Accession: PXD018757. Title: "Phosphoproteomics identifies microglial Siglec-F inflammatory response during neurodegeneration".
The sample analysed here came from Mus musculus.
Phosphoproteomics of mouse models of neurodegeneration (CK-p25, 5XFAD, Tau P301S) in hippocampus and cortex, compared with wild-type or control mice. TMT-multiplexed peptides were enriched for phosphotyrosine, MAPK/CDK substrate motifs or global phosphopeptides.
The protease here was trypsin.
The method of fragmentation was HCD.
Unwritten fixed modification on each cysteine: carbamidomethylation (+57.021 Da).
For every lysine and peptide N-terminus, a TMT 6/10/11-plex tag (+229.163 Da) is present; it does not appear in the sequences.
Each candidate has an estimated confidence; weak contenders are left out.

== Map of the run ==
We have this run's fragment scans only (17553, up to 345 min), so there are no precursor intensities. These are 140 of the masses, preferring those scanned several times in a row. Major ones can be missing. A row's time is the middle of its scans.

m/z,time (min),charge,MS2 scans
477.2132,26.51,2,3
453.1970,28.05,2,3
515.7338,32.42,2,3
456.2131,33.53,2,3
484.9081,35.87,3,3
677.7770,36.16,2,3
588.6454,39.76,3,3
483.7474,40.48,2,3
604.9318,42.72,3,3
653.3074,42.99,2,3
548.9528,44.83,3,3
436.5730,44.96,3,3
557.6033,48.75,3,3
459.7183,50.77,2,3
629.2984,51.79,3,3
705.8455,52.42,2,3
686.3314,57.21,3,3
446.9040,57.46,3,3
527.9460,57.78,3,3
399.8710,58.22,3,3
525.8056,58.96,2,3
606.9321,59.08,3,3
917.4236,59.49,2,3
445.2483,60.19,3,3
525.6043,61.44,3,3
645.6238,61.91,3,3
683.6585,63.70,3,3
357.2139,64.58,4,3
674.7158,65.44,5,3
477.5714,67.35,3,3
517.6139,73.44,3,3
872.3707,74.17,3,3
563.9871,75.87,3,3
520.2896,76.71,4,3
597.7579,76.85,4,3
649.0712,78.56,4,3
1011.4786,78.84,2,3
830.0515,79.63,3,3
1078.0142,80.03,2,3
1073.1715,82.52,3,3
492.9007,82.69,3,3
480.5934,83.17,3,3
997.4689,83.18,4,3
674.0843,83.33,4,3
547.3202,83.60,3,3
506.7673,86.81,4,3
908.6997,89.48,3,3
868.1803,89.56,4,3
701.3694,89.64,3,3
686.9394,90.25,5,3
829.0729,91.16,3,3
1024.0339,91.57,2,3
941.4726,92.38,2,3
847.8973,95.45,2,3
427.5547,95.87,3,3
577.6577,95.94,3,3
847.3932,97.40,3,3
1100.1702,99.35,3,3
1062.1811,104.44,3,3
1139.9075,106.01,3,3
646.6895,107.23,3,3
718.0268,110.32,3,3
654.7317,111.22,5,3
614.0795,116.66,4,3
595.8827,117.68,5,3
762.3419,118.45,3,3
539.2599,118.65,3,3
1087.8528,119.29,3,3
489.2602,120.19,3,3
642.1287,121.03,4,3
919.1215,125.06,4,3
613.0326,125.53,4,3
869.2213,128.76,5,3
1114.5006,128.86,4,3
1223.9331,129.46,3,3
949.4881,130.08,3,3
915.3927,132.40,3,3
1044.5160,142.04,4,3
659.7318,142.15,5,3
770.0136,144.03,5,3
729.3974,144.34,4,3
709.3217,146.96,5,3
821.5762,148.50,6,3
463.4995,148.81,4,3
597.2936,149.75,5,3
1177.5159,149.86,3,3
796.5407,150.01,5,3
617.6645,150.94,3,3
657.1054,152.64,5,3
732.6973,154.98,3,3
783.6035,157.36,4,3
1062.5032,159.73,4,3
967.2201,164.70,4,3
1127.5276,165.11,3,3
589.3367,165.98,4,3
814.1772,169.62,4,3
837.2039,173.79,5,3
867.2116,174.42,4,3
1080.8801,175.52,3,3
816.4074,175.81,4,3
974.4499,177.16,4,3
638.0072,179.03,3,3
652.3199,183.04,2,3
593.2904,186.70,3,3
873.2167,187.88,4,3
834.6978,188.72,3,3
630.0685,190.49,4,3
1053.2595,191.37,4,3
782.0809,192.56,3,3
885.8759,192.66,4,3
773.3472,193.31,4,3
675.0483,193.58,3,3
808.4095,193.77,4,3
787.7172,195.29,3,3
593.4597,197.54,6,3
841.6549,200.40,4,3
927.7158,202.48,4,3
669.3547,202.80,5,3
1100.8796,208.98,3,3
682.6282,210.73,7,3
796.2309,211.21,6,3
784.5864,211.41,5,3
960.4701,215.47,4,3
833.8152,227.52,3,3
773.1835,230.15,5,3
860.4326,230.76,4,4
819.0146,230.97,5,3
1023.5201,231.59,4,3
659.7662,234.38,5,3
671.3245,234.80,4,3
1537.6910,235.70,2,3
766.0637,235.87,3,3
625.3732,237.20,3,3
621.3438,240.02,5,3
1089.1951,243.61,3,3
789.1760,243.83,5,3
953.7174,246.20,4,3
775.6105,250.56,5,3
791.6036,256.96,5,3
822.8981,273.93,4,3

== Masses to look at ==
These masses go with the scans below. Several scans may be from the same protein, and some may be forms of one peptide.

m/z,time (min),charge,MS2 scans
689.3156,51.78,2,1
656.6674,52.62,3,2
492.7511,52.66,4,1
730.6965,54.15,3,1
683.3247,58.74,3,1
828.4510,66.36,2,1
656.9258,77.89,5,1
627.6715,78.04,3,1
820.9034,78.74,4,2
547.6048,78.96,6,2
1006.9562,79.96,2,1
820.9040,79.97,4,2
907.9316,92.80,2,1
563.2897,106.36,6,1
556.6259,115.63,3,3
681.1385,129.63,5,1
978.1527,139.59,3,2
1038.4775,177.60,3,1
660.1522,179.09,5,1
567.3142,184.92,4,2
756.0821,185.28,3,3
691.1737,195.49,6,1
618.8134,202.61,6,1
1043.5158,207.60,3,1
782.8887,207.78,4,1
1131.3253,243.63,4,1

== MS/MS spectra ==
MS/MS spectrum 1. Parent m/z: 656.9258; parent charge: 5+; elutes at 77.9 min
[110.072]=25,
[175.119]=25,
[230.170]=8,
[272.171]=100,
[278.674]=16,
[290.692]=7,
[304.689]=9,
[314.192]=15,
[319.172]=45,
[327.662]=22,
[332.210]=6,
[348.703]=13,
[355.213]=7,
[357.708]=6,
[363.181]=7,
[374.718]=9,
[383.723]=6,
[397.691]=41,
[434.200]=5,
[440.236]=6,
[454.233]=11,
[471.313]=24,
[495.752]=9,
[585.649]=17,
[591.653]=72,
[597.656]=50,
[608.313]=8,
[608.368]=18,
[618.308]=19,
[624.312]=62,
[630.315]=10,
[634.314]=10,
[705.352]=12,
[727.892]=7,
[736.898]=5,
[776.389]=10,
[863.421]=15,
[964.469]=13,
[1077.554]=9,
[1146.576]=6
Candidate sequences:
- LQHTGPADDGATRS[Phospho]PSIDS[Phospho]IQKDPR | doubtful
- LQHT[Phospho]GPADDGATRSPSIDS[Phospho]IQKDPR | doubtful
- LQHT[Phospho]GPADDGATRS[Phospho]PSIDSIQKDPR | doubtful
- LQHTGPADDGATRS[Phospho]PS[Phospho]IDSIQKDPR | doubtful
The site of the modification is ambiguous.
Ion assignments (top candidate): 175.12 = y1 | 272.17 = y2 | 634.31 = y8++ | 471.31 = b2 | 608.37 = b3 | 304.69 = b3++ | 355.21 = b4++ | 383.72 = b5++ | 374.72 = b5-H2O++ | 1146.58 = b9-H2O | 110.07 = immonium H | 230.17 = tag ion

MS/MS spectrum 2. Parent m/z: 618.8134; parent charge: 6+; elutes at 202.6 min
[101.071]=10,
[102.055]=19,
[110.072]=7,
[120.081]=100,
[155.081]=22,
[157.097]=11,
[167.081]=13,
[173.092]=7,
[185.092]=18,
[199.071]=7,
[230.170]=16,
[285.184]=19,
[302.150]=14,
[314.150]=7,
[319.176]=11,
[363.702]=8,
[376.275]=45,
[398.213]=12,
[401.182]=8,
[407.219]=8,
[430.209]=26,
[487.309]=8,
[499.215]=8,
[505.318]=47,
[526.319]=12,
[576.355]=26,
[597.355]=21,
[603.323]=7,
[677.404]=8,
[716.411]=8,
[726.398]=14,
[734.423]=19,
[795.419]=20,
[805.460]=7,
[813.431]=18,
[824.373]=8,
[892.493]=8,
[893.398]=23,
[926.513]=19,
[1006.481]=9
Candidate sequences:
- LGGS[Phospho]AESLIPGFQPTQGDAFTTPSFSAGTAEK | fairly confident
Ion assignments: 376.28 = y1 | 505.32 = y2 | 576.36 = y3 | 677.40 = y4 | 734.42 = y5 | 805.46 = y6 | 892.49 = y7 | 824.37 = b6 | 487.31 = y2-H2O | 716.41 = y5-H2O | 603.32 = y10-H2O++ | 526.32 = b4-H3PO4 | 597.36 = b5-H3PO4 | 726.40 = b6-H3PO4 | 813.43 = b7-H3PO4 | 893.40 = b7-H2O | 926.51 = b8-H3PO4 | 1006.48 = b8-H2O | 155.08 = int. PG | 157.10 = int. PS-CO | 167.08 = int. PS-H2O | 173.09 = int. TA | 185.09 = int. PS | 302.15 = int. PGF | 430.21 = int. PGFQ | 499.22 = int. PTQGD | 101.07 = immonium Q | 102.06 = immonium E | 120.08 = immonium F | 230.17 = tag ion

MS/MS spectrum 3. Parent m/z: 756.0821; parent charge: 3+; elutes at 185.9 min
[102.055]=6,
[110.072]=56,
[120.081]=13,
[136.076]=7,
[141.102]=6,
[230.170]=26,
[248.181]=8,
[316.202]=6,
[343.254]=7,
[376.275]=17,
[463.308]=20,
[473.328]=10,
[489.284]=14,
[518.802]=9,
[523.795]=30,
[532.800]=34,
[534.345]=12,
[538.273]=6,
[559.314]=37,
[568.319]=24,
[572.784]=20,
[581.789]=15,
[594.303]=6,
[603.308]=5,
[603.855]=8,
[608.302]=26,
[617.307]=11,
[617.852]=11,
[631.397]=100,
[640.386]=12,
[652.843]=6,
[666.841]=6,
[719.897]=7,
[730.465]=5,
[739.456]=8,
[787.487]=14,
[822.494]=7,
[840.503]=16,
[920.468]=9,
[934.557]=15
Candidate sequences:
- ILS[Phospho]DVTHSAVFGVPASK | confident
Ion assignments: 376.28 = y1 | 463.31 = y2 | 534.35 = y3 | 631.40 = y4 | 316.20 = y4++ | 730.47 = y5 | 787.49 = y6 | 934.56 = y7 | 343.25 = b1 | 538.27 = b7++ | 581.79 = b8++ | 617.31 = b9++ | 666.84 = b10++ | 640.39 = b4-H3PO4 | 739.46 = b5-H3PO4 | 840.50 = b6-H3PO4 | 920.47 = b6-H2O | 489.28 = b7-H3PO4++ | 532.80 = b8-H3PO4++ | 572.78 = b8-H2O++ | 568.32 = b9-H3PO4++ | 608.30 = b9-H2O++ | 617.85 = b10-H3PO4++ | 719.90 = b12-H3PO4++ | 110.07 = immonium H | 120.08 = immonium F | 230.17 = tag ion

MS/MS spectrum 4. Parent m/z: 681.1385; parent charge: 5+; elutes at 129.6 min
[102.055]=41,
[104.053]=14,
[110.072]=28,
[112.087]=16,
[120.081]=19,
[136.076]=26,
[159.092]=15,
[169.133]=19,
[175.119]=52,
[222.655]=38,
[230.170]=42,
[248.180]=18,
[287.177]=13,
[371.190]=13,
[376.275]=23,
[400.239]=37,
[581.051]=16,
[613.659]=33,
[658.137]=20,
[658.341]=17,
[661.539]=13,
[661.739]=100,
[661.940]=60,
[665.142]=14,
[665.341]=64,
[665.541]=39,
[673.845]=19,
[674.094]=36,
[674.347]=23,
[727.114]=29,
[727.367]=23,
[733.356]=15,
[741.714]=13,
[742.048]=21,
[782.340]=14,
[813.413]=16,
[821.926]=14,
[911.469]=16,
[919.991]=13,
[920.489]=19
Candidate sequences:
- TS[Phospho]PDSERPPASEPVWERPWSVEEIRR | leaning
- T[Phospho]SPDSERPPASEPVWERPWSVEEIRR | doubtful
The site of the modification is ambiguous.
Ion assignments (top candidate): 175.12 = y1 | 222.66 = y3++ | 287.18 = y4++ | 821.93 = y12++ | 919.99 = y14++ | 613.66 = y14+++ | 741.71 = y18+++ | 782.34 = b12++ | 813.41 = y12-NH3++ | 911.47 = y14-NH3++ | 400.24 = b2-H3PO4 | 733.36 = b12-H3PO4++ | 661.54 = precursor-H3PO4^5 | 102.06 = immonium E | 112.09 = immonium R-NH3 | 159.09 = immonium W | 230.17 = tag ion | 742.05 = y18+++ 13C | 920.49 = y14++ 13C

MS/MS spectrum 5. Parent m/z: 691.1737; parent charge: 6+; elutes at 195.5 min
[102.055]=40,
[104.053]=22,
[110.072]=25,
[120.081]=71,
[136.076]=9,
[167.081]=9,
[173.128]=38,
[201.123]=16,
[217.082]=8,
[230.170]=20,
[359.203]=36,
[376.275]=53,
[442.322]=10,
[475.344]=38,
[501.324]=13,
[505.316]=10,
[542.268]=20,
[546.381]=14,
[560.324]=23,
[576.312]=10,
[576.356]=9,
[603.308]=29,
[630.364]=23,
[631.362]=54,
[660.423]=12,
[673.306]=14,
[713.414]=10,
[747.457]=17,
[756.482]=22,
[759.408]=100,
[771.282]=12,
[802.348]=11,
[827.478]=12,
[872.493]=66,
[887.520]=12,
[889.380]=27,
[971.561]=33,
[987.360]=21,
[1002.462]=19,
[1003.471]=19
Candidate sequences:
- VILSNMVS[Phospho]ISSEPFGHLVDDGDISDPEEHHAEK | tentative
- VILSNMVSISSEPFGHLVDDGDIS[Phospho]DPEEHHAEK | doubtful
- VILSNMVSISS[Phospho]EPFGHLVDDGDISDPEEHHAEK | doubtful
- VILSNMVSIS[Phospho]SEPFGHLVDDGDISDPEEHHAEK | doubtful
The site of the modification is ambiguous.
Ion assignments (top candidate): 376.28 = y1 | 505.32 = y2 | 576.36 = y3 | 713.41 = y4 | 603.31 = y8++ | 442.32 = b2 | 756.48 = b5 | 887.52 = b6 | 1002.46 = y16-H2O++ | 102.06 = immonium E | 104.05 = immonium M | 110.07 = immonium H | 120.08 = immonium F | 230.17 = tag ion

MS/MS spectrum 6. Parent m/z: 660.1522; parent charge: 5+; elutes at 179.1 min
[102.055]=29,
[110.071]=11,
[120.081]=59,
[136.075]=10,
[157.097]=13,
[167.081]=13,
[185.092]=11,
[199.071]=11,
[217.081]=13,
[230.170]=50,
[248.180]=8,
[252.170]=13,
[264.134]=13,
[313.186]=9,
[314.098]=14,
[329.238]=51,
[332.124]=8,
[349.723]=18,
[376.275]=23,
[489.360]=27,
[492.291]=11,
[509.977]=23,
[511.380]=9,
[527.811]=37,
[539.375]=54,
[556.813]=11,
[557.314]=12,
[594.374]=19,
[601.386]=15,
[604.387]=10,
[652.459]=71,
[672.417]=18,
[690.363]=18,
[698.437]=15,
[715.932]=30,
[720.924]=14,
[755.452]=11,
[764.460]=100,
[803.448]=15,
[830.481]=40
Candidate sequences:
- VPLLFS[Phospho]DEEDSEVPSGVKPEDLK | fairly confident
Ion assignments: 376.28 = y1 | 489.36 = y2 | 604.39 = y3 | 830.48 = y5 | 594.37 = y6++ | 672.42 = y8++ | 715.93 = y9++ | 764.46 = y10++ | 509.98 = y10+++ | 329.24 = b1 | 539.38 = b3 | 652.46 = b4 | 755.45 = y10-H2O++ | 511.38 = a3 | 157.10 = int. GV | 167.08 = int. PS-H2O | 185.09 = int. PS | 199.07 = int. SE-H2O | 217.08 = int. SE | 601.39 = int. SGVK | 698.44 = int. PSGVK | 102.06 = immonium E | 120.08 = immonium F | 230.17 = tag ion

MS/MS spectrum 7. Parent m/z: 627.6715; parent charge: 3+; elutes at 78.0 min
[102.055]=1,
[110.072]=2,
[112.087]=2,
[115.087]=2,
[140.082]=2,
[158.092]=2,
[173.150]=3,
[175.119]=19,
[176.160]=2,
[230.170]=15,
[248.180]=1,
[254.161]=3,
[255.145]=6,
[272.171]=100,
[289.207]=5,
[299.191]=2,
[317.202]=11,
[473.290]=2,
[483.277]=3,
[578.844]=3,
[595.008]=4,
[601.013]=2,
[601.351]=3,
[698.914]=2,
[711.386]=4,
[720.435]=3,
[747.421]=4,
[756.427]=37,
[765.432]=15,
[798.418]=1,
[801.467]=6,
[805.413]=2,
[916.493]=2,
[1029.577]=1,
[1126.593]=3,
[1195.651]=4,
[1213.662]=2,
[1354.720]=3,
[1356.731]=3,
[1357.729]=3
Candidate sequences:
- SPS[Phospho]IDSIQKDPR | leaning
- SPSIDS[Phospho]IQKDPR | doubtful
- S[Phospho]PSIDSIQKDPR | doubtful
The site of the modification is ambiguous.
Ion assignments (top candidate): 175.12 = y1 | 272.17 = y2 | 317.20 = b1 | 805.41 = b10++ | 158.09 = y1-NH3 | 254.16 = y2-H2O | 255.15 = y2-NH3 | 483.28 = b3-H3PO4 | 711.39 = b5-H3PO4 | 798.42 = b6-H3PO4 | 698.91 = b9-H3PO4++ | 756.43 = b10-H3PO4++ | 289.21 = a1 | 595.01 = precursor-H3PO4+++ | 473.29 = int. KD | 601.35 = int. QKD | 112.09 = immonium R-NH3 | 230.17 = tag ion

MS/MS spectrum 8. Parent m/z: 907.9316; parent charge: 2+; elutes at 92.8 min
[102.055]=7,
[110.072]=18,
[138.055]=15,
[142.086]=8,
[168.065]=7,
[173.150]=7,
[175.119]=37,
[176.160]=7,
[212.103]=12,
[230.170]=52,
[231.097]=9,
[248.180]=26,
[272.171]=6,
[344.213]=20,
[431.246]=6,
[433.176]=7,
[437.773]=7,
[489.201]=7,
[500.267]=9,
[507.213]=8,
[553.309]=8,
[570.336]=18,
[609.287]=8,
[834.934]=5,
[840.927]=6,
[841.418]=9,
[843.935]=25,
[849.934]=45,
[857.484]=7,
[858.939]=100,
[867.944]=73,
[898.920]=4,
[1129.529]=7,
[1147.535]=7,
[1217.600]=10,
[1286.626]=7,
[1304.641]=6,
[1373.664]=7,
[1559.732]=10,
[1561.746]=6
Candidate sequences:
- NSS[Phospho]GSSESSLPNLAR | leaning
- NS[Phospho]SGSSESSLPNLAR | doubtful
- NSSGS[Phospho]SESSLPNLAR | doubtful
- NSSGSS[Phospho]ESSLPNLAR | doubtful
The site of the modification is ambiguous.
Ion assignments (top candidate): 175.12 = y1 | 570.34 = y5 | 857.48 = y8 | 344.21 = b1 | 431.25 = b2 | 553.31 = y5-NH3 | 1286.63 = y13-H3PO4 | 1373.66 = y14-H3PO4 | 500.27 = b3-H3PO4 | 1147.54 = b10-H3PO4 | 858.94 = precursor-H3PO4++ | 898.92 = precursor-H2O++ | 102.06 = immonium E | 230.17 = tag ion

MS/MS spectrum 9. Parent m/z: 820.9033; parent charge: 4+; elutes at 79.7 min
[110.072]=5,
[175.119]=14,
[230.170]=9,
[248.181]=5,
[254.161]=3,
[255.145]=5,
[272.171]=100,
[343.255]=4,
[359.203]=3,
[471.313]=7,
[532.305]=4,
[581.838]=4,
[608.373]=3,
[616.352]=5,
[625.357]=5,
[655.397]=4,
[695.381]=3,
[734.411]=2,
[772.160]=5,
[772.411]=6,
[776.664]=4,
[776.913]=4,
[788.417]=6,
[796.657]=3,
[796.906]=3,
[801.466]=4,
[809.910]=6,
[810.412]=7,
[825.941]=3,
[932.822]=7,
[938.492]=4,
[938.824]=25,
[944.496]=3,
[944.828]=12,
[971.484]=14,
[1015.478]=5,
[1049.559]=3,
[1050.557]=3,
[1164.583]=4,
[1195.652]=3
Candidate sequences:
- LQHTGPADDGATRS[Phospho]PSIDS[Phospho]IQKDPR | tentative
- LQHTGPADDGATRS[Phospho]PS[Phospho]IDSIQKDPR | doubtful
The site of the modification is ambiguous.
Ion assignments (top candidate): 175.12 = y1 | 272.17 = y2 | 343.26 = b1 | 471.31 = b2 | 608.37 = b3 | 1049.56 = b8 | 1164.58 = b9 | 254.16 = y2-H2O | 255.15 = y2-NH3 | 809.91 = b14-H3PO4++ | 110.07 = immonium H | 230.17 = tag ion | 810.41 = b14-H3PO4++ 13C | 1050.56 = b8 13C

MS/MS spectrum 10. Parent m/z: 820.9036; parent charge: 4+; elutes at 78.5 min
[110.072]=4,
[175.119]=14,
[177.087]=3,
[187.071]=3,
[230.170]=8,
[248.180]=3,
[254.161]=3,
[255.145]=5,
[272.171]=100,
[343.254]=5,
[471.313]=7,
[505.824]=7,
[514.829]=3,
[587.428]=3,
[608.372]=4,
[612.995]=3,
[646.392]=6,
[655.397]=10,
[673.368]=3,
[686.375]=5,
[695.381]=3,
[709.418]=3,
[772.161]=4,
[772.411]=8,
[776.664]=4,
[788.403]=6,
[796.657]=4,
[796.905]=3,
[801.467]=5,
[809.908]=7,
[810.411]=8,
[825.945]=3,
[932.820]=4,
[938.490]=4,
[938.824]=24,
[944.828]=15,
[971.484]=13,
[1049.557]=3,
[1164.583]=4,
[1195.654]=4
Candidate sequences:
- LQHTGPADDGATRS[Phospho]PSIDS[Phospho]IQKDPR | tentative
- LQHTGPADDGATRS[Phospho]PS[Phospho]IDSIQKDPR | doubtful
The site of the modification is ambiguous.
Ion assignments (top candidate): 175.12 = y1 | 272.17 = y2 | 343.25 = b1 | 471.31 = b2 | 608.37 = b3 | 709.42 = b4 | 1049.56 = b8 | 1164.58 = b9 | 254.16 = y2-H2O | 255.15 = y2-NH3 | 809.91 = b14-H3PO4++ | 187.07 = int. AD | 110.07 = immonium H | 230.17 = tag ion | 810.41 = b14-H3PO4++ 13C

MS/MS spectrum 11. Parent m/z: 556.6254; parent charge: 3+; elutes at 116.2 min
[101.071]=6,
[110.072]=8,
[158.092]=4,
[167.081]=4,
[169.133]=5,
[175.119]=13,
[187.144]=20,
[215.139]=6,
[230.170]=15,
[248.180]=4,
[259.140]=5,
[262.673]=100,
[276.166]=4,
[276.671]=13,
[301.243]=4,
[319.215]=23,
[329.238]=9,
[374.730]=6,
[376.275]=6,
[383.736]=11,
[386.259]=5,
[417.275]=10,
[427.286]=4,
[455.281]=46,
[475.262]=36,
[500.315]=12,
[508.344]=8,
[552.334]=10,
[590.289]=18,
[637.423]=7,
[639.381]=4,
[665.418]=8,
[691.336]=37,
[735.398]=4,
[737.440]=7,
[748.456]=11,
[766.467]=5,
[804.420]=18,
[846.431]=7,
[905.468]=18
Candidate sequences:
- VGS[Phospho]PLTLTDAQTR | confident
Ion assignments: 175.12 = y1 | 276.17 = y2 | 475.26 = y4 | 590.29 = y5 | 691.34 = y6 | 804.42 = y7 | 905.47 = y8 | 329.24 = b1 | 386.26 = b2 | 158.09 = y1-NH3 | 259.14 = y2-NH3 | 455.28 = b3-H3PO4 | 552.33 = b4-H3PO4 | 665.42 = b5-H3PO4 | 766.47 = b6-H3PO4 | 846.43 = b6-H2O | 301.24 = a1 | 187.14 = int. LT-CO | 215.14 = int. LT | 101.07 = immonium Q | 230.17 = tag ion

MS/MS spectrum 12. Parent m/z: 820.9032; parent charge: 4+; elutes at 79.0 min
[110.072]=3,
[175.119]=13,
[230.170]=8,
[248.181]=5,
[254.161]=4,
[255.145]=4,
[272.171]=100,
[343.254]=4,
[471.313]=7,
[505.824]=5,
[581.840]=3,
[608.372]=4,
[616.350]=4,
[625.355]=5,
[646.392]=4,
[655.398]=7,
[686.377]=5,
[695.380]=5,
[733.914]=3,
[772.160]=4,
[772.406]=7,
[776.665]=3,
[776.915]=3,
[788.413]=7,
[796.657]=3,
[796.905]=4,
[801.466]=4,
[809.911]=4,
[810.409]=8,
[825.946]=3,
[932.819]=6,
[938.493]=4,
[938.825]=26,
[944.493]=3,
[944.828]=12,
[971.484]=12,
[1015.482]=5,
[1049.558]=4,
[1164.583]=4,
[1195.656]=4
Candidate sequences:
- LQHTGPADDGATRS[Phospho]PSIDS[Phospho]IQKDPR | tentative
- LQHTGPADDGATRS[Phospho]PS[Phospho]IDSIQKDPR | doubtful
The site of the modification is ambiguous.
Ion assignments (top candidate): 175.12 = y1 | 272.17 = y2 | 343.25 = b1 | 471.31 = b2 | 608.37 = b3 | 1049.56 = b8 | 1164.58 = b9 | 254.16 = y2-H2O | 255.15 = y2-NH3 | 733.91 = y11-H3PO4++ | 809.91 = b14-H3PO4++ | 110.07 = immonium H | 230.17 = tag ion | 810.41 = b14-H3PO4++ 13C

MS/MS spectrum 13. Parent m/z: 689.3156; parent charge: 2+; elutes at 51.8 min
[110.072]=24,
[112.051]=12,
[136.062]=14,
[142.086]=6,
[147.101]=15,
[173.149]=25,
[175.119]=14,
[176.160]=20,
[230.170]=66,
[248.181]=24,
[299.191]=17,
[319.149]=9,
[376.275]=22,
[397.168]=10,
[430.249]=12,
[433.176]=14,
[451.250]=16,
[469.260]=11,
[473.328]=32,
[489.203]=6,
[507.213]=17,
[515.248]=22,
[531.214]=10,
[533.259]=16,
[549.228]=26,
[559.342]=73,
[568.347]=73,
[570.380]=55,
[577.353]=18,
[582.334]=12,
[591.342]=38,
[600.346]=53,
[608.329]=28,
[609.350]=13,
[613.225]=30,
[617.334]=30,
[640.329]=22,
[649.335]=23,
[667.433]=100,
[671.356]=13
Candidate sequences:
- S[Phospho]M[Oxidation]S[Phospho]PPPK | confident
Ion assignments: 376.28 = y1 | 473.33 = y2 | 570.38 = y3 | 667.43 = y4 | 397.17 = b1 | 613.23 = b3-H3PO4 | 640.33 = precursor-H3PO4++ | 230.17 = tag ion

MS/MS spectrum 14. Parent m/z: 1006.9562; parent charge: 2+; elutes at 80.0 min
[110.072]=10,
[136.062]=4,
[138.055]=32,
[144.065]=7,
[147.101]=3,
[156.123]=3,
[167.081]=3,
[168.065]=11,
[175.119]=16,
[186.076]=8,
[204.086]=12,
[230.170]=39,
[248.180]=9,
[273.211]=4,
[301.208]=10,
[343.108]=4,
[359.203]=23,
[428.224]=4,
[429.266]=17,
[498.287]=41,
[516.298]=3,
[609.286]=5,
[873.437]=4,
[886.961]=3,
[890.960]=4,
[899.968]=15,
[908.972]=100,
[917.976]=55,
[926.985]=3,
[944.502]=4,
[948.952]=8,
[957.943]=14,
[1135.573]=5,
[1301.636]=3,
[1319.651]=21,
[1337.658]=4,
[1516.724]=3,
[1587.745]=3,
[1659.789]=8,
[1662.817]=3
Candidate sequences:
- AQS[Phospho]PSYVTSTGVS[Phospho]PSR | fairly confident
- AQSPS[Phospho]YVTSTGVS[Phospho]PSR | doubtful
The site of the modification is ambiguous.
Ion assignments (top candidate): 175.12 = y1 | 359.20 = y3 | 301.21 = b1 | 429.27 = b2 | 428.22 = y4-H3PO4 | 873.44 = y9-H3PO4 | 1135.57 = y11-H3PO4 | 1319.65 = y13-H3PO4 | 498.29 = b3-H3PO4 | 944.50 = b7-H3PO4 | 273.21 = a1 | 957.94 = precursor-H3PO4++ | 230.17 = tag ion

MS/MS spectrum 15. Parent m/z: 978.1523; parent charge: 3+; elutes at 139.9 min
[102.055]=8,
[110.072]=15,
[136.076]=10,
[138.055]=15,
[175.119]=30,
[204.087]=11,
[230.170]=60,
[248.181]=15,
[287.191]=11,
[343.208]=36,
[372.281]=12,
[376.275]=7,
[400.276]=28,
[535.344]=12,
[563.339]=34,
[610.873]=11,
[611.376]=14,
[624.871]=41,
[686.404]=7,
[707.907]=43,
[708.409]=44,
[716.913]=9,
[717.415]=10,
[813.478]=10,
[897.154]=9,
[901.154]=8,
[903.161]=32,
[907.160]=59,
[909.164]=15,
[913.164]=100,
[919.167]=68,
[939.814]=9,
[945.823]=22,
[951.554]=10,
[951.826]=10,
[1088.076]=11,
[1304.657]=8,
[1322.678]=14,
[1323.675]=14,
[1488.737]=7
Candidate sequences:
- GLYPGSSKPS[Phospho]PIYISSYSS[Phospho]PAR | tentative
- GLYPGSSKPS[Phospho]PIYIS[Phospho]SYSSPAR | doubtful
- GLYPGSSKPS[Phospho]PIYISS[Phospho]YSSPAR | doubtful
- GLYPGSSKPS[Phospho]PIYISSYS[Phospho]SPAR | doubtful
The site of the modification is ambiguous.
Ion assignments (top candidate): 175.12 = y1 | 343.21 = y3 | 287.19 = b1 | 400.28 = b2 | 563.34 = b3 | 717.42 = b5 | 624.87 = b8++ | 1322.68 = y12-H3PO4 | 707.91 = b10-H3PO4++ | 372.28 = a2 | 535.34 = a3 | 686.40 = int. PGSSK | 136.08 = immonium Y | 230.17 = tag ion | 708.41 = b10-H3PO4++ 13C | 1323.68 = y12-H3PO4 13C

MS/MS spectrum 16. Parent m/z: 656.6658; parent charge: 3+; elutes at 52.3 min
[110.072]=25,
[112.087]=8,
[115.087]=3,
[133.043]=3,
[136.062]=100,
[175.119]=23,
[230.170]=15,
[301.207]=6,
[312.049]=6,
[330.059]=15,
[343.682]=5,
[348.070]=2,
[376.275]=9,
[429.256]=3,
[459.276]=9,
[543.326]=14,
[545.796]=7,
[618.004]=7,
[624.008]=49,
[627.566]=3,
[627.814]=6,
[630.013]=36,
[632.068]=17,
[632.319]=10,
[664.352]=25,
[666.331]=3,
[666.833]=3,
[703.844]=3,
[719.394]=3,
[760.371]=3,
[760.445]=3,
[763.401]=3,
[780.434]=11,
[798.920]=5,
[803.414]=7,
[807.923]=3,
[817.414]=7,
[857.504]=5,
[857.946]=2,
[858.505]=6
Candidate sequences:
- AASPYSQRPAS[Phospho]PTAVR | confident
Ion assignments: 175.12 = y1 | 543.33 = y5 | 301.21 = b1 | 459.28 = b3 | 719.39 = b5 | 545.80 = b8++ | 780.43 = y8-H3PO4 | 664.35 = b11-H3PO4++ | 763.40 = b13-H3PO4++ | 798.92 = b14-H3PO4++ | 624.01 = precursor-H3PO4+++ | 632.32 = int. PYSQR | 112.09 = immonium R-NH3 | 230.17 = tag ion

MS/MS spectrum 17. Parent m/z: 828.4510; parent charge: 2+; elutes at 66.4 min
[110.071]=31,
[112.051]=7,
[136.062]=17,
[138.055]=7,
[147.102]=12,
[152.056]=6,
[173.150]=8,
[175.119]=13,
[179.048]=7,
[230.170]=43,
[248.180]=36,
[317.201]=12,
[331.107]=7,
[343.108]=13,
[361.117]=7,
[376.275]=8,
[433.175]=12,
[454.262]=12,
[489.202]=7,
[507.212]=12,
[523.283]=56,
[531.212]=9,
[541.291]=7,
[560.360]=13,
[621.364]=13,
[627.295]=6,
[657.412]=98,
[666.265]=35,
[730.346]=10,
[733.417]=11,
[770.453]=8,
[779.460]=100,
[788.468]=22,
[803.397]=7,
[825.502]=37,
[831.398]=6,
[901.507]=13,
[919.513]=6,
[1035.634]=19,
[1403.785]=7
Candidate sequences:
- SHS[Phospho]PLPAPPSK | confident
Ion assignments: 376.28 = y1 | 560.36 = y3 | 657.41 = y4 | 825.50 = y6 | 1035.63 = y8 | 317.20 = b1 | 454.26 = b2 | 831.40 = b5 | 621.36 = y10-H3PO4++ | 523.28 = b3-H3PO4 | 733.42 = b5-H3PO4 | 901.51 = b7-H3PO4 | 803.40 = a5 | 779.46 = precursor-H3PO4++ | 110.07 = immonium H | 230.17 = tag ion

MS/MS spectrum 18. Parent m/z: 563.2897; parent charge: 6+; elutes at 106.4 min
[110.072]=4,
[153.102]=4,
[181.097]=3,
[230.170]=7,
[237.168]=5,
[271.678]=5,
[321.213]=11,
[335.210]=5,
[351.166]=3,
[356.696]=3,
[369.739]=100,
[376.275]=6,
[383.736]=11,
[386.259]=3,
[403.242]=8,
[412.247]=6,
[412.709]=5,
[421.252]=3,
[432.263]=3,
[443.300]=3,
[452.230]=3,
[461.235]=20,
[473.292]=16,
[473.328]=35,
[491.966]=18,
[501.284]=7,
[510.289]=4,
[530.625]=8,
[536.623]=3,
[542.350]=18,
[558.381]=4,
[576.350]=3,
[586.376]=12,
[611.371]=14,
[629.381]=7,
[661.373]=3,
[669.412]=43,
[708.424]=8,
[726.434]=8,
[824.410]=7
Candidate sequences:
- VGSPLT[Phospho]LTDAQTRVASPSQGQVGSSS[Phospho]PK via the M+1 peak | doubtful
- VGSPLTLTDAQTRVAS[Phospho]PSQGQVGSSS[Phospho]PK via the M+1 peak | doubtful
- VGSPLTLTDAQTRVASPSQGQVGS[Phospho]SS[Phospho]PK via the M+1 peak | doubtful
The site of the modification is ambiguous.
Ion assignments (top candidate): 376.28 = y1 | 473.33 = y2 | 237.17 = y2++ | 386.26 = b2 | 473.29 = b3 | 542.35 = y3-H3PO4 | 271.68 = y3-H3PO4++ | 629.38 = y4-H3PO4 | 230.17 = tag ion

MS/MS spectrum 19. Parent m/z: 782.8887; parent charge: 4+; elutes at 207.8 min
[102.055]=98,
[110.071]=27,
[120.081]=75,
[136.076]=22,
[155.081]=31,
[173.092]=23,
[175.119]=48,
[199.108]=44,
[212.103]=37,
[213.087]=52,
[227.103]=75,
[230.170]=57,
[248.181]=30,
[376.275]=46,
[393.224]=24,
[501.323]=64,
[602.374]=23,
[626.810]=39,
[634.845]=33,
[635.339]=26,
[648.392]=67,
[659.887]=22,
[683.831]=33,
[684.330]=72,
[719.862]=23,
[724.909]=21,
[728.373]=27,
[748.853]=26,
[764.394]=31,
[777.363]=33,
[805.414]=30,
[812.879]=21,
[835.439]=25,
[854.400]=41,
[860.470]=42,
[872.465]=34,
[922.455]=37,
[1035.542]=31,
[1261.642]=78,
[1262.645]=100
Candidate sequences:
- RLSLES[Phospho]EGANEGATAAPELSALEEAFR via the M+1 peak | fairly confident
Ion assignments: 175.12 = y1 | 393.22 = y3 | 764.39 = y6 | 835.44 = y7 | 922.46 = y8 | 1035.54 = y9 | 1261.64 = y11 | 626.81 = b9++ | 683.83 = b10++ | 634.85 = b10-H3PO4++ | 854.40 = b14-NH3++ | 102.06 = immonium E | 120.08 = immonium F | 230.17 = tag ion | 684.33 = b10++ 13C | 1262.65 = y11 13C

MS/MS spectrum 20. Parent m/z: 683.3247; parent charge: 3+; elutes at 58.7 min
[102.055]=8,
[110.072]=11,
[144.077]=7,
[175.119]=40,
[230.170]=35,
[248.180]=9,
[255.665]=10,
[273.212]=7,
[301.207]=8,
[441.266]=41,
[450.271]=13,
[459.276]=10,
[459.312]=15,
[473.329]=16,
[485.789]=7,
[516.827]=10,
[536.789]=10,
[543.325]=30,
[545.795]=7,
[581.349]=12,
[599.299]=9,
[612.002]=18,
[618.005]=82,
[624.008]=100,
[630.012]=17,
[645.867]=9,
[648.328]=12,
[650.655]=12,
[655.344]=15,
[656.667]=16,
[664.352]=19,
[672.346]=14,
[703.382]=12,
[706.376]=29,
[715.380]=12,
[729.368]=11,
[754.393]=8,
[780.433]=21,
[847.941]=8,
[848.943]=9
Compared with scan 16, this peptide measures about 79.98 Da heavier. The peaks in common include scan 16's b1, y1 and y5.
Candidate sequences:
- AAS[Phospho]PYSQRPAS[Phospho]PTAVR | leaning
- AASPYS[Phospho]QRPAS[Phospho]PTAVR | doubtful
The site of the modification is ambiguous.
Ion assignments (top candidate): 175.12 = y1 | 543.33 = y5 | 301.21 = b1 | 780.43 = y8-H3PO4 | 706.38 = y13-H3PO4++ | 441.27 = b3-H3PO4 | 536.79 = b8-H3PO4++ | 273.21 = a1 | 650.66 = precursor-H3PO4+++ | 729.37 = int. PYSQRP | 230.17 = tag ion

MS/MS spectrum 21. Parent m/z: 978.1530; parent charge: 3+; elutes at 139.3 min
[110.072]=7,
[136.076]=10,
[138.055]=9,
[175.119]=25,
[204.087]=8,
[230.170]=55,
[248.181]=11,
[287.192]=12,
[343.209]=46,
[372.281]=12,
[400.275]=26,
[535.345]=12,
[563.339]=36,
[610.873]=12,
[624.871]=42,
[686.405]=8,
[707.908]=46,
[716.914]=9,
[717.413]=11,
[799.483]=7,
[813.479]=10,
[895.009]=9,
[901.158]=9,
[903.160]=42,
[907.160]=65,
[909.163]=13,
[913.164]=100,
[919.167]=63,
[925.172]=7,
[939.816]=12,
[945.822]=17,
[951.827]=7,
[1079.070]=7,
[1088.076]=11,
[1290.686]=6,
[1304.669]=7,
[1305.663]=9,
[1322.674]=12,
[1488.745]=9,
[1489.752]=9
Candidate sequences:
- GLYPGSSKPS[Phospho]PIYISSYSS[Phospho]PAR | tentative
- GLYPGSSKPS[Phospho]PIYIS[Phospho]SYSSPAR | doubtful
- GLYPGSSKPS[Phospho]PIYISS[Phospho]YSSPAR | doubtful
- GLYPGSSKPS[Phospho]PIYISSYS[Phospho]SPAR | doubtful
The site of the modification is ambiguous.
Ion assignments (top candidate): 175.12 = y1 | 343.21 = y3 | 287.19 = b1 | 400.28 = b2 | 563.34 = b3 | 717.41 = b5 | 624.87 = b8++ | 1322.67 = y12-H3PO4 | 707.91 = b10-H3PO4++ | 372.28 = a2 | 535.35 = a3 | 686.41 = int. PGSSK | 136.08 = immonium Y | 230.17 = tag ion

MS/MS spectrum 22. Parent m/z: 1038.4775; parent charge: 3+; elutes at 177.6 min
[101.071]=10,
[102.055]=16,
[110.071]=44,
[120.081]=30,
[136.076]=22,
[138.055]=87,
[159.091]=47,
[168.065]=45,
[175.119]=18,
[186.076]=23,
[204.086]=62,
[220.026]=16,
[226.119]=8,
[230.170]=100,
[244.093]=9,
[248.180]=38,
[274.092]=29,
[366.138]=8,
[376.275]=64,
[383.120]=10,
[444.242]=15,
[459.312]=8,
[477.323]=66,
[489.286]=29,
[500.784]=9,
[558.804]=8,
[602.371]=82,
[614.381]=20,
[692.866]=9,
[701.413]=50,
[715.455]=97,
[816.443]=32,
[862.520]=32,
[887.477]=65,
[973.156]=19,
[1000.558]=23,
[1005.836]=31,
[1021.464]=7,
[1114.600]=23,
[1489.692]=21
Candidate sequences:
- TSALLFS[Phospho]S[Phospho]DEEDQWNIADSHTK via the M+1 peak | confident
Ion assignments: 376.28 = y1 | 477.32 = y2 | 614.38 = y3 | 701.41 = y4 | 816.44 = y5 | 887.48 = y6 | 444.24 = y6++ | 1000.56 = y7 | 500.78 = y7++ | 1114.60 = y8 | 489.29 = b3 | 602.37 = b4 | 715.46 = b5 | 862.52 = b6 | 459.31 = y2-H2O | 244.09 = int. DQ | 101.07 = immonium Q | 102.06 = immonium E | 110.07 = immonium H | 120.08 = immonium F | 159.09 = immonium W | 230.17 = tag ion

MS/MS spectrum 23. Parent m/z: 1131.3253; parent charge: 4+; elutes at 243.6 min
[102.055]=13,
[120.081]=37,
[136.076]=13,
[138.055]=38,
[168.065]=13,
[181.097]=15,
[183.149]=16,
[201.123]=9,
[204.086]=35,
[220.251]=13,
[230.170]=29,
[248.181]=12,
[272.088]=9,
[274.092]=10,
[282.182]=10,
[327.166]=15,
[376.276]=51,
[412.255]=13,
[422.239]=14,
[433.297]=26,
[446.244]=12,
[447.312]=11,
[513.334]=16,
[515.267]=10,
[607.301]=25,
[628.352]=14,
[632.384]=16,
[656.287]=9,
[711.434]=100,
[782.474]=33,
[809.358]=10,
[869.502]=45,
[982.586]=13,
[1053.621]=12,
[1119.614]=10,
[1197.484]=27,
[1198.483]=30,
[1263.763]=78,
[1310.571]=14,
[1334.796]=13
Candidate sequences:
- TDS[Phospho]LTGEDSLLDCSLLSNPTAGLLEEFAPIALSAPTHK | fairly confident
Ion assignments: 376.28 = y1 | 513.33 = y2 | 711.43 = y4 | 782.47 = y5 | 869.50 = y6 | 982.59 = y7 | 1053.62 = y8 | 1263.76 = y10 | 632.38 = y10++ | 1334.80 = y11 | 446.24 = b2 | 515.27 = b3-H3PO4 | 628.35 = b4-H3PO4 | 809.36 = b5-H2O | 1197.48 = b9-H2O | 1310.57 = b10-H2O | 201.12 = int. SL | 282.18 = int. API | 327.17 = int. PTAG | 102.06 = immonium E | 120.08 = immonium F | 230.17 = tag ion | 1198.48 = b9-H2O 13C

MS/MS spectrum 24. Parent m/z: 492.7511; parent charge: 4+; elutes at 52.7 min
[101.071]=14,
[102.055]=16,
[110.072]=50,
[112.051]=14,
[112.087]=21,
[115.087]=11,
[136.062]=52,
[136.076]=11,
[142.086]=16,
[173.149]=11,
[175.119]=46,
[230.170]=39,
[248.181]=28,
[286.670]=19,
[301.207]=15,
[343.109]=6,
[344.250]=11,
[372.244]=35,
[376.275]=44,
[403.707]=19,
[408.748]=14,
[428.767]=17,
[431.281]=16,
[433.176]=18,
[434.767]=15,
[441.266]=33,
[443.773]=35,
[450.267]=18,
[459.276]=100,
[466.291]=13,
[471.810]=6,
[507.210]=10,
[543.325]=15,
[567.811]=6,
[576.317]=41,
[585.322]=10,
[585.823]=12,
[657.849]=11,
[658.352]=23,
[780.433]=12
The same neutral mass as scan 16, in a different charge state and at about the same time. Recurring here: scan 16's b1, b3, y1 and y5.
Candidate sequences:
- AASPYSQRPAS[Phospho]PTAVR | fairly confident
Ion assignments: 175.12 = y1 | 543.33 = y5 | 301.21 = b1 | 372.24 = b2 | 459.28 = b3 | 780.43 = y8-H3PO4 | 576.32 = y11-H3PO4++ | 657.85 = y12-H3PO4++ | 441.27 = b3-H2O | 585.32 = b9-H2O++ | 344.25 = a2 | 431.28 = a3 | 101.07 = immonium Q | 112.09 = immonium R-NH3 | 136.08 = immonium Y | 230.17 = tag ion | 585.82 = b9-H2O++ 13C

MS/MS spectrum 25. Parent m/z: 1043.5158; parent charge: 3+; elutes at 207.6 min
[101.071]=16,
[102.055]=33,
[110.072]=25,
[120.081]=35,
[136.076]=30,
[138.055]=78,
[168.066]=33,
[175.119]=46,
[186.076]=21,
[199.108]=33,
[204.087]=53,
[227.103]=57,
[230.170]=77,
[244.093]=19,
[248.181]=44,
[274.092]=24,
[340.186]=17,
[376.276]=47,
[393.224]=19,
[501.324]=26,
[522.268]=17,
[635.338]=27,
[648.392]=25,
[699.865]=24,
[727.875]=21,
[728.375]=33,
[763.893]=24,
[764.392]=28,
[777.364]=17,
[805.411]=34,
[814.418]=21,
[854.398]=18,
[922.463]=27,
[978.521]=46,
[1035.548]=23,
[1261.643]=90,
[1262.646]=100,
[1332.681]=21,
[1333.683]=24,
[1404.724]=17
Candidate sequences:
- RLS[Phospho]LESEGANEGATAAPELSALEEAFR via the M+1 peak | fairly confident
Ion assignments: 175.12 = y1 | 393.22 = y3 | 522.27 = y4 | 764.39 = y6 | 922.46 = y8 | 1035.55 = y9 | 1261.64 = y11 | 1332.68 = y12 | 727.88 = b12-H3PO4++ | 854.40 = b14-NH3++ | 340.19 = int. PEL | 102.06 = immonium E | 120.08 = immonium F | 230.17 = tag ion | 728.38 = b12-H3PO4++ 13C | 1262.65 = y11 13C | 1333.68 = y12 13C

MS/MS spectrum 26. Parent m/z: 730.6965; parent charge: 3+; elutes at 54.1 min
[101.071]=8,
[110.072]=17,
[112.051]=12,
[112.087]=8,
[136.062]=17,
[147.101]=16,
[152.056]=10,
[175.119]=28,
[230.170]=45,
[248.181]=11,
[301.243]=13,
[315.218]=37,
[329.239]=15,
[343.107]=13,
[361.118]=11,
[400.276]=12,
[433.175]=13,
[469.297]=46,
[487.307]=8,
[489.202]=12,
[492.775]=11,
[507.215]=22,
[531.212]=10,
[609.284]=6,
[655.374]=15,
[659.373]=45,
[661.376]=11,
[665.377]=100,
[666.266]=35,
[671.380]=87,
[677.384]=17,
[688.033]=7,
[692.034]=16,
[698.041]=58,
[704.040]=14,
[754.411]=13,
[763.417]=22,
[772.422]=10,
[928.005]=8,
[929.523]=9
Candidate sequences:
- VAS[Phospho]PSQGQVGSSS[Phospho]PKR | tentative
- VAS[Phospho]PSQGQVGS[Phospho]SSPKR | doubtful
- VAS[Phospho]PSQGQVGSS[Phospho]SPKR | doubtful
- VASPS[Phospho]QGQVGSSS[Phospho]PKR | doubtful
The site of the modification is ambiguous.
Ion assignments (top candidate): 175.12 = y1 | 315.22 = y3++ | 329.24 = b1 | 400.28 = b2 | 929.52 = y7-H3PO4 | 671.38 = y11-H3PO4++ | 763.42 = y13-H3PO4++ | 469.30 = b3-H3PO4 | 301.24 = a1 | 698.04 = precursor-H3PO4+++ | 101.07 = immonium Q | 112.09 = immonium R-NH3 | 230.17 = tag ion

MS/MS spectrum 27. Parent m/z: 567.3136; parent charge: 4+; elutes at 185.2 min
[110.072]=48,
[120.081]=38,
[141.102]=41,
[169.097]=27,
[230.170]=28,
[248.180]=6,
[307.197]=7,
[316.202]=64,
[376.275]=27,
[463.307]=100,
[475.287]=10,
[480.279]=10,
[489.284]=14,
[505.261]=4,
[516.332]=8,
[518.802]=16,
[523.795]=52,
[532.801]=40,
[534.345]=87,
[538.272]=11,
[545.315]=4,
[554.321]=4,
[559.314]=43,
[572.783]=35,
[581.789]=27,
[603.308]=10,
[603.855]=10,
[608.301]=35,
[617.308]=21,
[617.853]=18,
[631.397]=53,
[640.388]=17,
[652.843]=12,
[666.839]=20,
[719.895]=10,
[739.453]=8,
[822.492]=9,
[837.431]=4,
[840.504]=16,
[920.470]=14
The same neutral mass as scan 3, at another charge. The peaks in common include scan 3's b8++, b9++, b10++, y1, y2, y3, y4 and y4++.
Candidate sequences:
- ILS[Phospho]DVTHSAVFGVPASK | confident
Ion assignments: 376.28 = y1 | 463.31 = y2 | 534.35 = y3 | 631.40 = y4 | 316.20 = y4++ | 837.43 = b5 | 538.27 = b7++ | 581.79 = b8++ | 617.31 = b9++ | 666.84 = b10++ | 516.33 = y3-H2O | 307.20 = y4-H2O++ | 640.39 = b4-H3PO4 | 739.45 = b5-H3PO4 | 840.50 = b6-H3PO4 | 920.47 = b6-H2O | 489.28 = b7-H3PO4++ | 532.80 = b8-H3PO4++ | 572.78 = b8-H2O++ | 608.30 = b9-H2O++ | 617.85 = b10-H3PO4++ | 719.90 = b12-H3PO4++ | 141.10 = int. PA-CO | 169.10 = int. PA | 110.07 = immonium H | 120.08 = immonium F | 230.17 = tag ion

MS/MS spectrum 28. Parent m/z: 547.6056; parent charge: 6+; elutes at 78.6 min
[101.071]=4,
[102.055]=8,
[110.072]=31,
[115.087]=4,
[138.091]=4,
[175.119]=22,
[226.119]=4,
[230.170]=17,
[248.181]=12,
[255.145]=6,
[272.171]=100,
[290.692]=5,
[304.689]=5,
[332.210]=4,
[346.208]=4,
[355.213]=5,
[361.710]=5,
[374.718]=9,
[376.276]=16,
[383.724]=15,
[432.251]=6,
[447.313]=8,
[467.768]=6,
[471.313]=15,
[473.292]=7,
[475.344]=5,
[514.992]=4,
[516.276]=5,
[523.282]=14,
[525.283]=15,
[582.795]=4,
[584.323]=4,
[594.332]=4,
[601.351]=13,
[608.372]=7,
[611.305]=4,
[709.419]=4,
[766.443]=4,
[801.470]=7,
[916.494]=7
Candidate sequences:
- LQHTGPADDGATRS[Phospho]PS[Phospho]IDSIQKDPR | tentative
- LQHTGPADDGAT[Phospho]RS[Phospho]PSIDSIQKDPR | doubtful
- LQHTGPADDGATRS[Phospho]PSIDS[Phospho]IQKDPR | doubtful
- LQHTGPADDGAT[Phospho]RSPS[Phospho]IDSIQKDPR | doubtful
The site of the modification is ambiguous.
Ion assignments (top candidate): 175.12 = y1 | 272.17 = y2 | 594.33 = y8++ | 471.31 = b2 | 608.37 = b3 | 304.69 = b3++ | 709.42 = b4 | 355.21 = b4++ | 766.44 = b5 | 383.72 = b5++ | 432.25 = b6++ | 467.77 = b7++ | 525.28 = b8++ | 582.80 = b9++ | 611.31 = b10++ | 255.15 = y2-NH3 | 346.21 = b4-H2O++ | 374.72 = b5-H2O++ | 516.28 = b8-H2O++ | 226.12 = int. GPA | 473.29 = int. KD | 601.35 = int. QKD | 101.07 = immonium Q | 110.07 = immonium H | 230.17 = tag ion

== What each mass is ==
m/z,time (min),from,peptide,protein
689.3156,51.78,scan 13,S[Phospho]M[Oxidation]S[Phospho]PPPK,Srsf6
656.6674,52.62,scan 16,AASPYSQRPAS[Phospho]PTAVR,Pkp4
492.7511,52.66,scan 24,AASPYSQRPAS[Phospho]PTAVR,Pkp4
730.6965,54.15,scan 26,VAS[Phospho]PSQGQVGSSS[Phospho]PKR (uncertain),"Pkp4, if the peptide is right"
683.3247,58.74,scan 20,AAS[Phospho]PYSQRPAS[Phospho]PTAVR (site uncertain),Pkp4
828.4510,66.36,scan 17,SHS[Phospho]PLPAPPSK,Srsf6
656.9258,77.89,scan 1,LQHTGPADDGATRS[Phospho]PSIDS[Phospho]IQKDPR (only a guess),"Pkp4, if the peptide is right"
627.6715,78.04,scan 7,SPS[Phospho]IDSIQKDPR (site uncertain),Pkp4 (or a close relative)
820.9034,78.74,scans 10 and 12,LQHTGPADDGATRS[Phospho]PSIDS[Phospho]IQKDPR (only a guess),"Pkp4, if the peptide is right"
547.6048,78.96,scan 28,LQHTGPADDGATRS[Phospho]PS[Phospho]IDSIQKDPR (site uncertain),Pkp4
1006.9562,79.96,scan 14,AQS[Phospho]PSYVTSTGVS[Phospho]PSR (site uncertain),Pkp4
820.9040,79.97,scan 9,LQHTGPADDGATRS[Phospho]PSIDS[Phospho]IQKDPR (only a guess),"Pkp4, if the peptide is right"
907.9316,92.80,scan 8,NSS[Phospho]GSSESSLPNLAR (site uncertain),Aak1
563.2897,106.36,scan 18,VGSPLT[Phospho]LTDAQTRVASPSQGQVGSSS[Phospho]PK via the M+1 peak (only a guess),"Pkp4, if the peptide is right"
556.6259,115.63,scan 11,VGS[Phospho]PLTLTDAQTR,Pkp4
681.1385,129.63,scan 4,TS[Phospho]PDSERPPASEPVWERPWSVEEIRR (site uncertain),Washc2
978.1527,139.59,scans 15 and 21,GLYPGSSKPS[Phospho]PIYISSYSS[Phospho]PAR (site uncertain),Pkp4
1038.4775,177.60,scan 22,TSALLFS[Phospho]S[Phospho]DEEDQWNIADSHTK via the M+1 peak,Washc2
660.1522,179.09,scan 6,VPLLFS[Phospho]DEEDSEVPSGVKPEDLK,Washc2
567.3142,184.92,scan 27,ILS[Phospho]DVTHSAVFGVPASK,Aak1
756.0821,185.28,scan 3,ILS[Phospho]DVTHSAVFGVPASK,Aak1
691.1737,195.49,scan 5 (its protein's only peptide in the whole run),VILSNMVS[Phospho]ISSEPFGHLVDDGDISDPEEHHAEK (site uncertain),Eipr1 (rests on one peptide)
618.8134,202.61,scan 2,LGGS[Phospho]AESLIPGFQPTQGDAFTTPSFSAGTAEK,Aak1
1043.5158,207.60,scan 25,RLS[Phospho]LESEGANEGATAAPELSALEEAFR via the M+1 peak,Tppp
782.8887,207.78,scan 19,RLSLES[Phospho]EGANEGATAAPELSALEEAFR via the M+1 peak,Tppp
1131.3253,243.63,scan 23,TDS[Phospho]LTGEDSLLDCSLLSNPTAGLLEEFAPIALSAPTHK,Aak1

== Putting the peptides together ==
- Scans 2, 3, 8, 23 and 27: 4 peptides of AP2-associated protein kinase 1 (Aak1, Q3UHJ0). These scans cover residues 633-649, 726-757, 854-891 and 934-948 of its 959 residues.
- Scans 4, 6 and 22: 3 peptides of WASH complex subunit 2 (Washc2, Q6PGL7). These scans cover residues 4-29, 607-628 and 718-740 of its 1334 residues.
- Scans 7, 11, 14, 16, 20, 21, 24 and 28: 6 peptides of Plakophilin-4 (Pkp4, Q68FH0). These scans cover residues 218-233, 270-285, 311-323, 496-520 and 1081-1102 of its 1190 residues. 1 of the peptides could also come from a close relative. Scans 1, 9, 10, 12, 15, 18 and 26 may belong here too.
- Scans 13 and 17: 2 peptides of Serine/arginine-rich splicing factor 6 (Srsf6, Q3TWW8). These scans cover residues 301-311 and 314-320 of its 339 residues.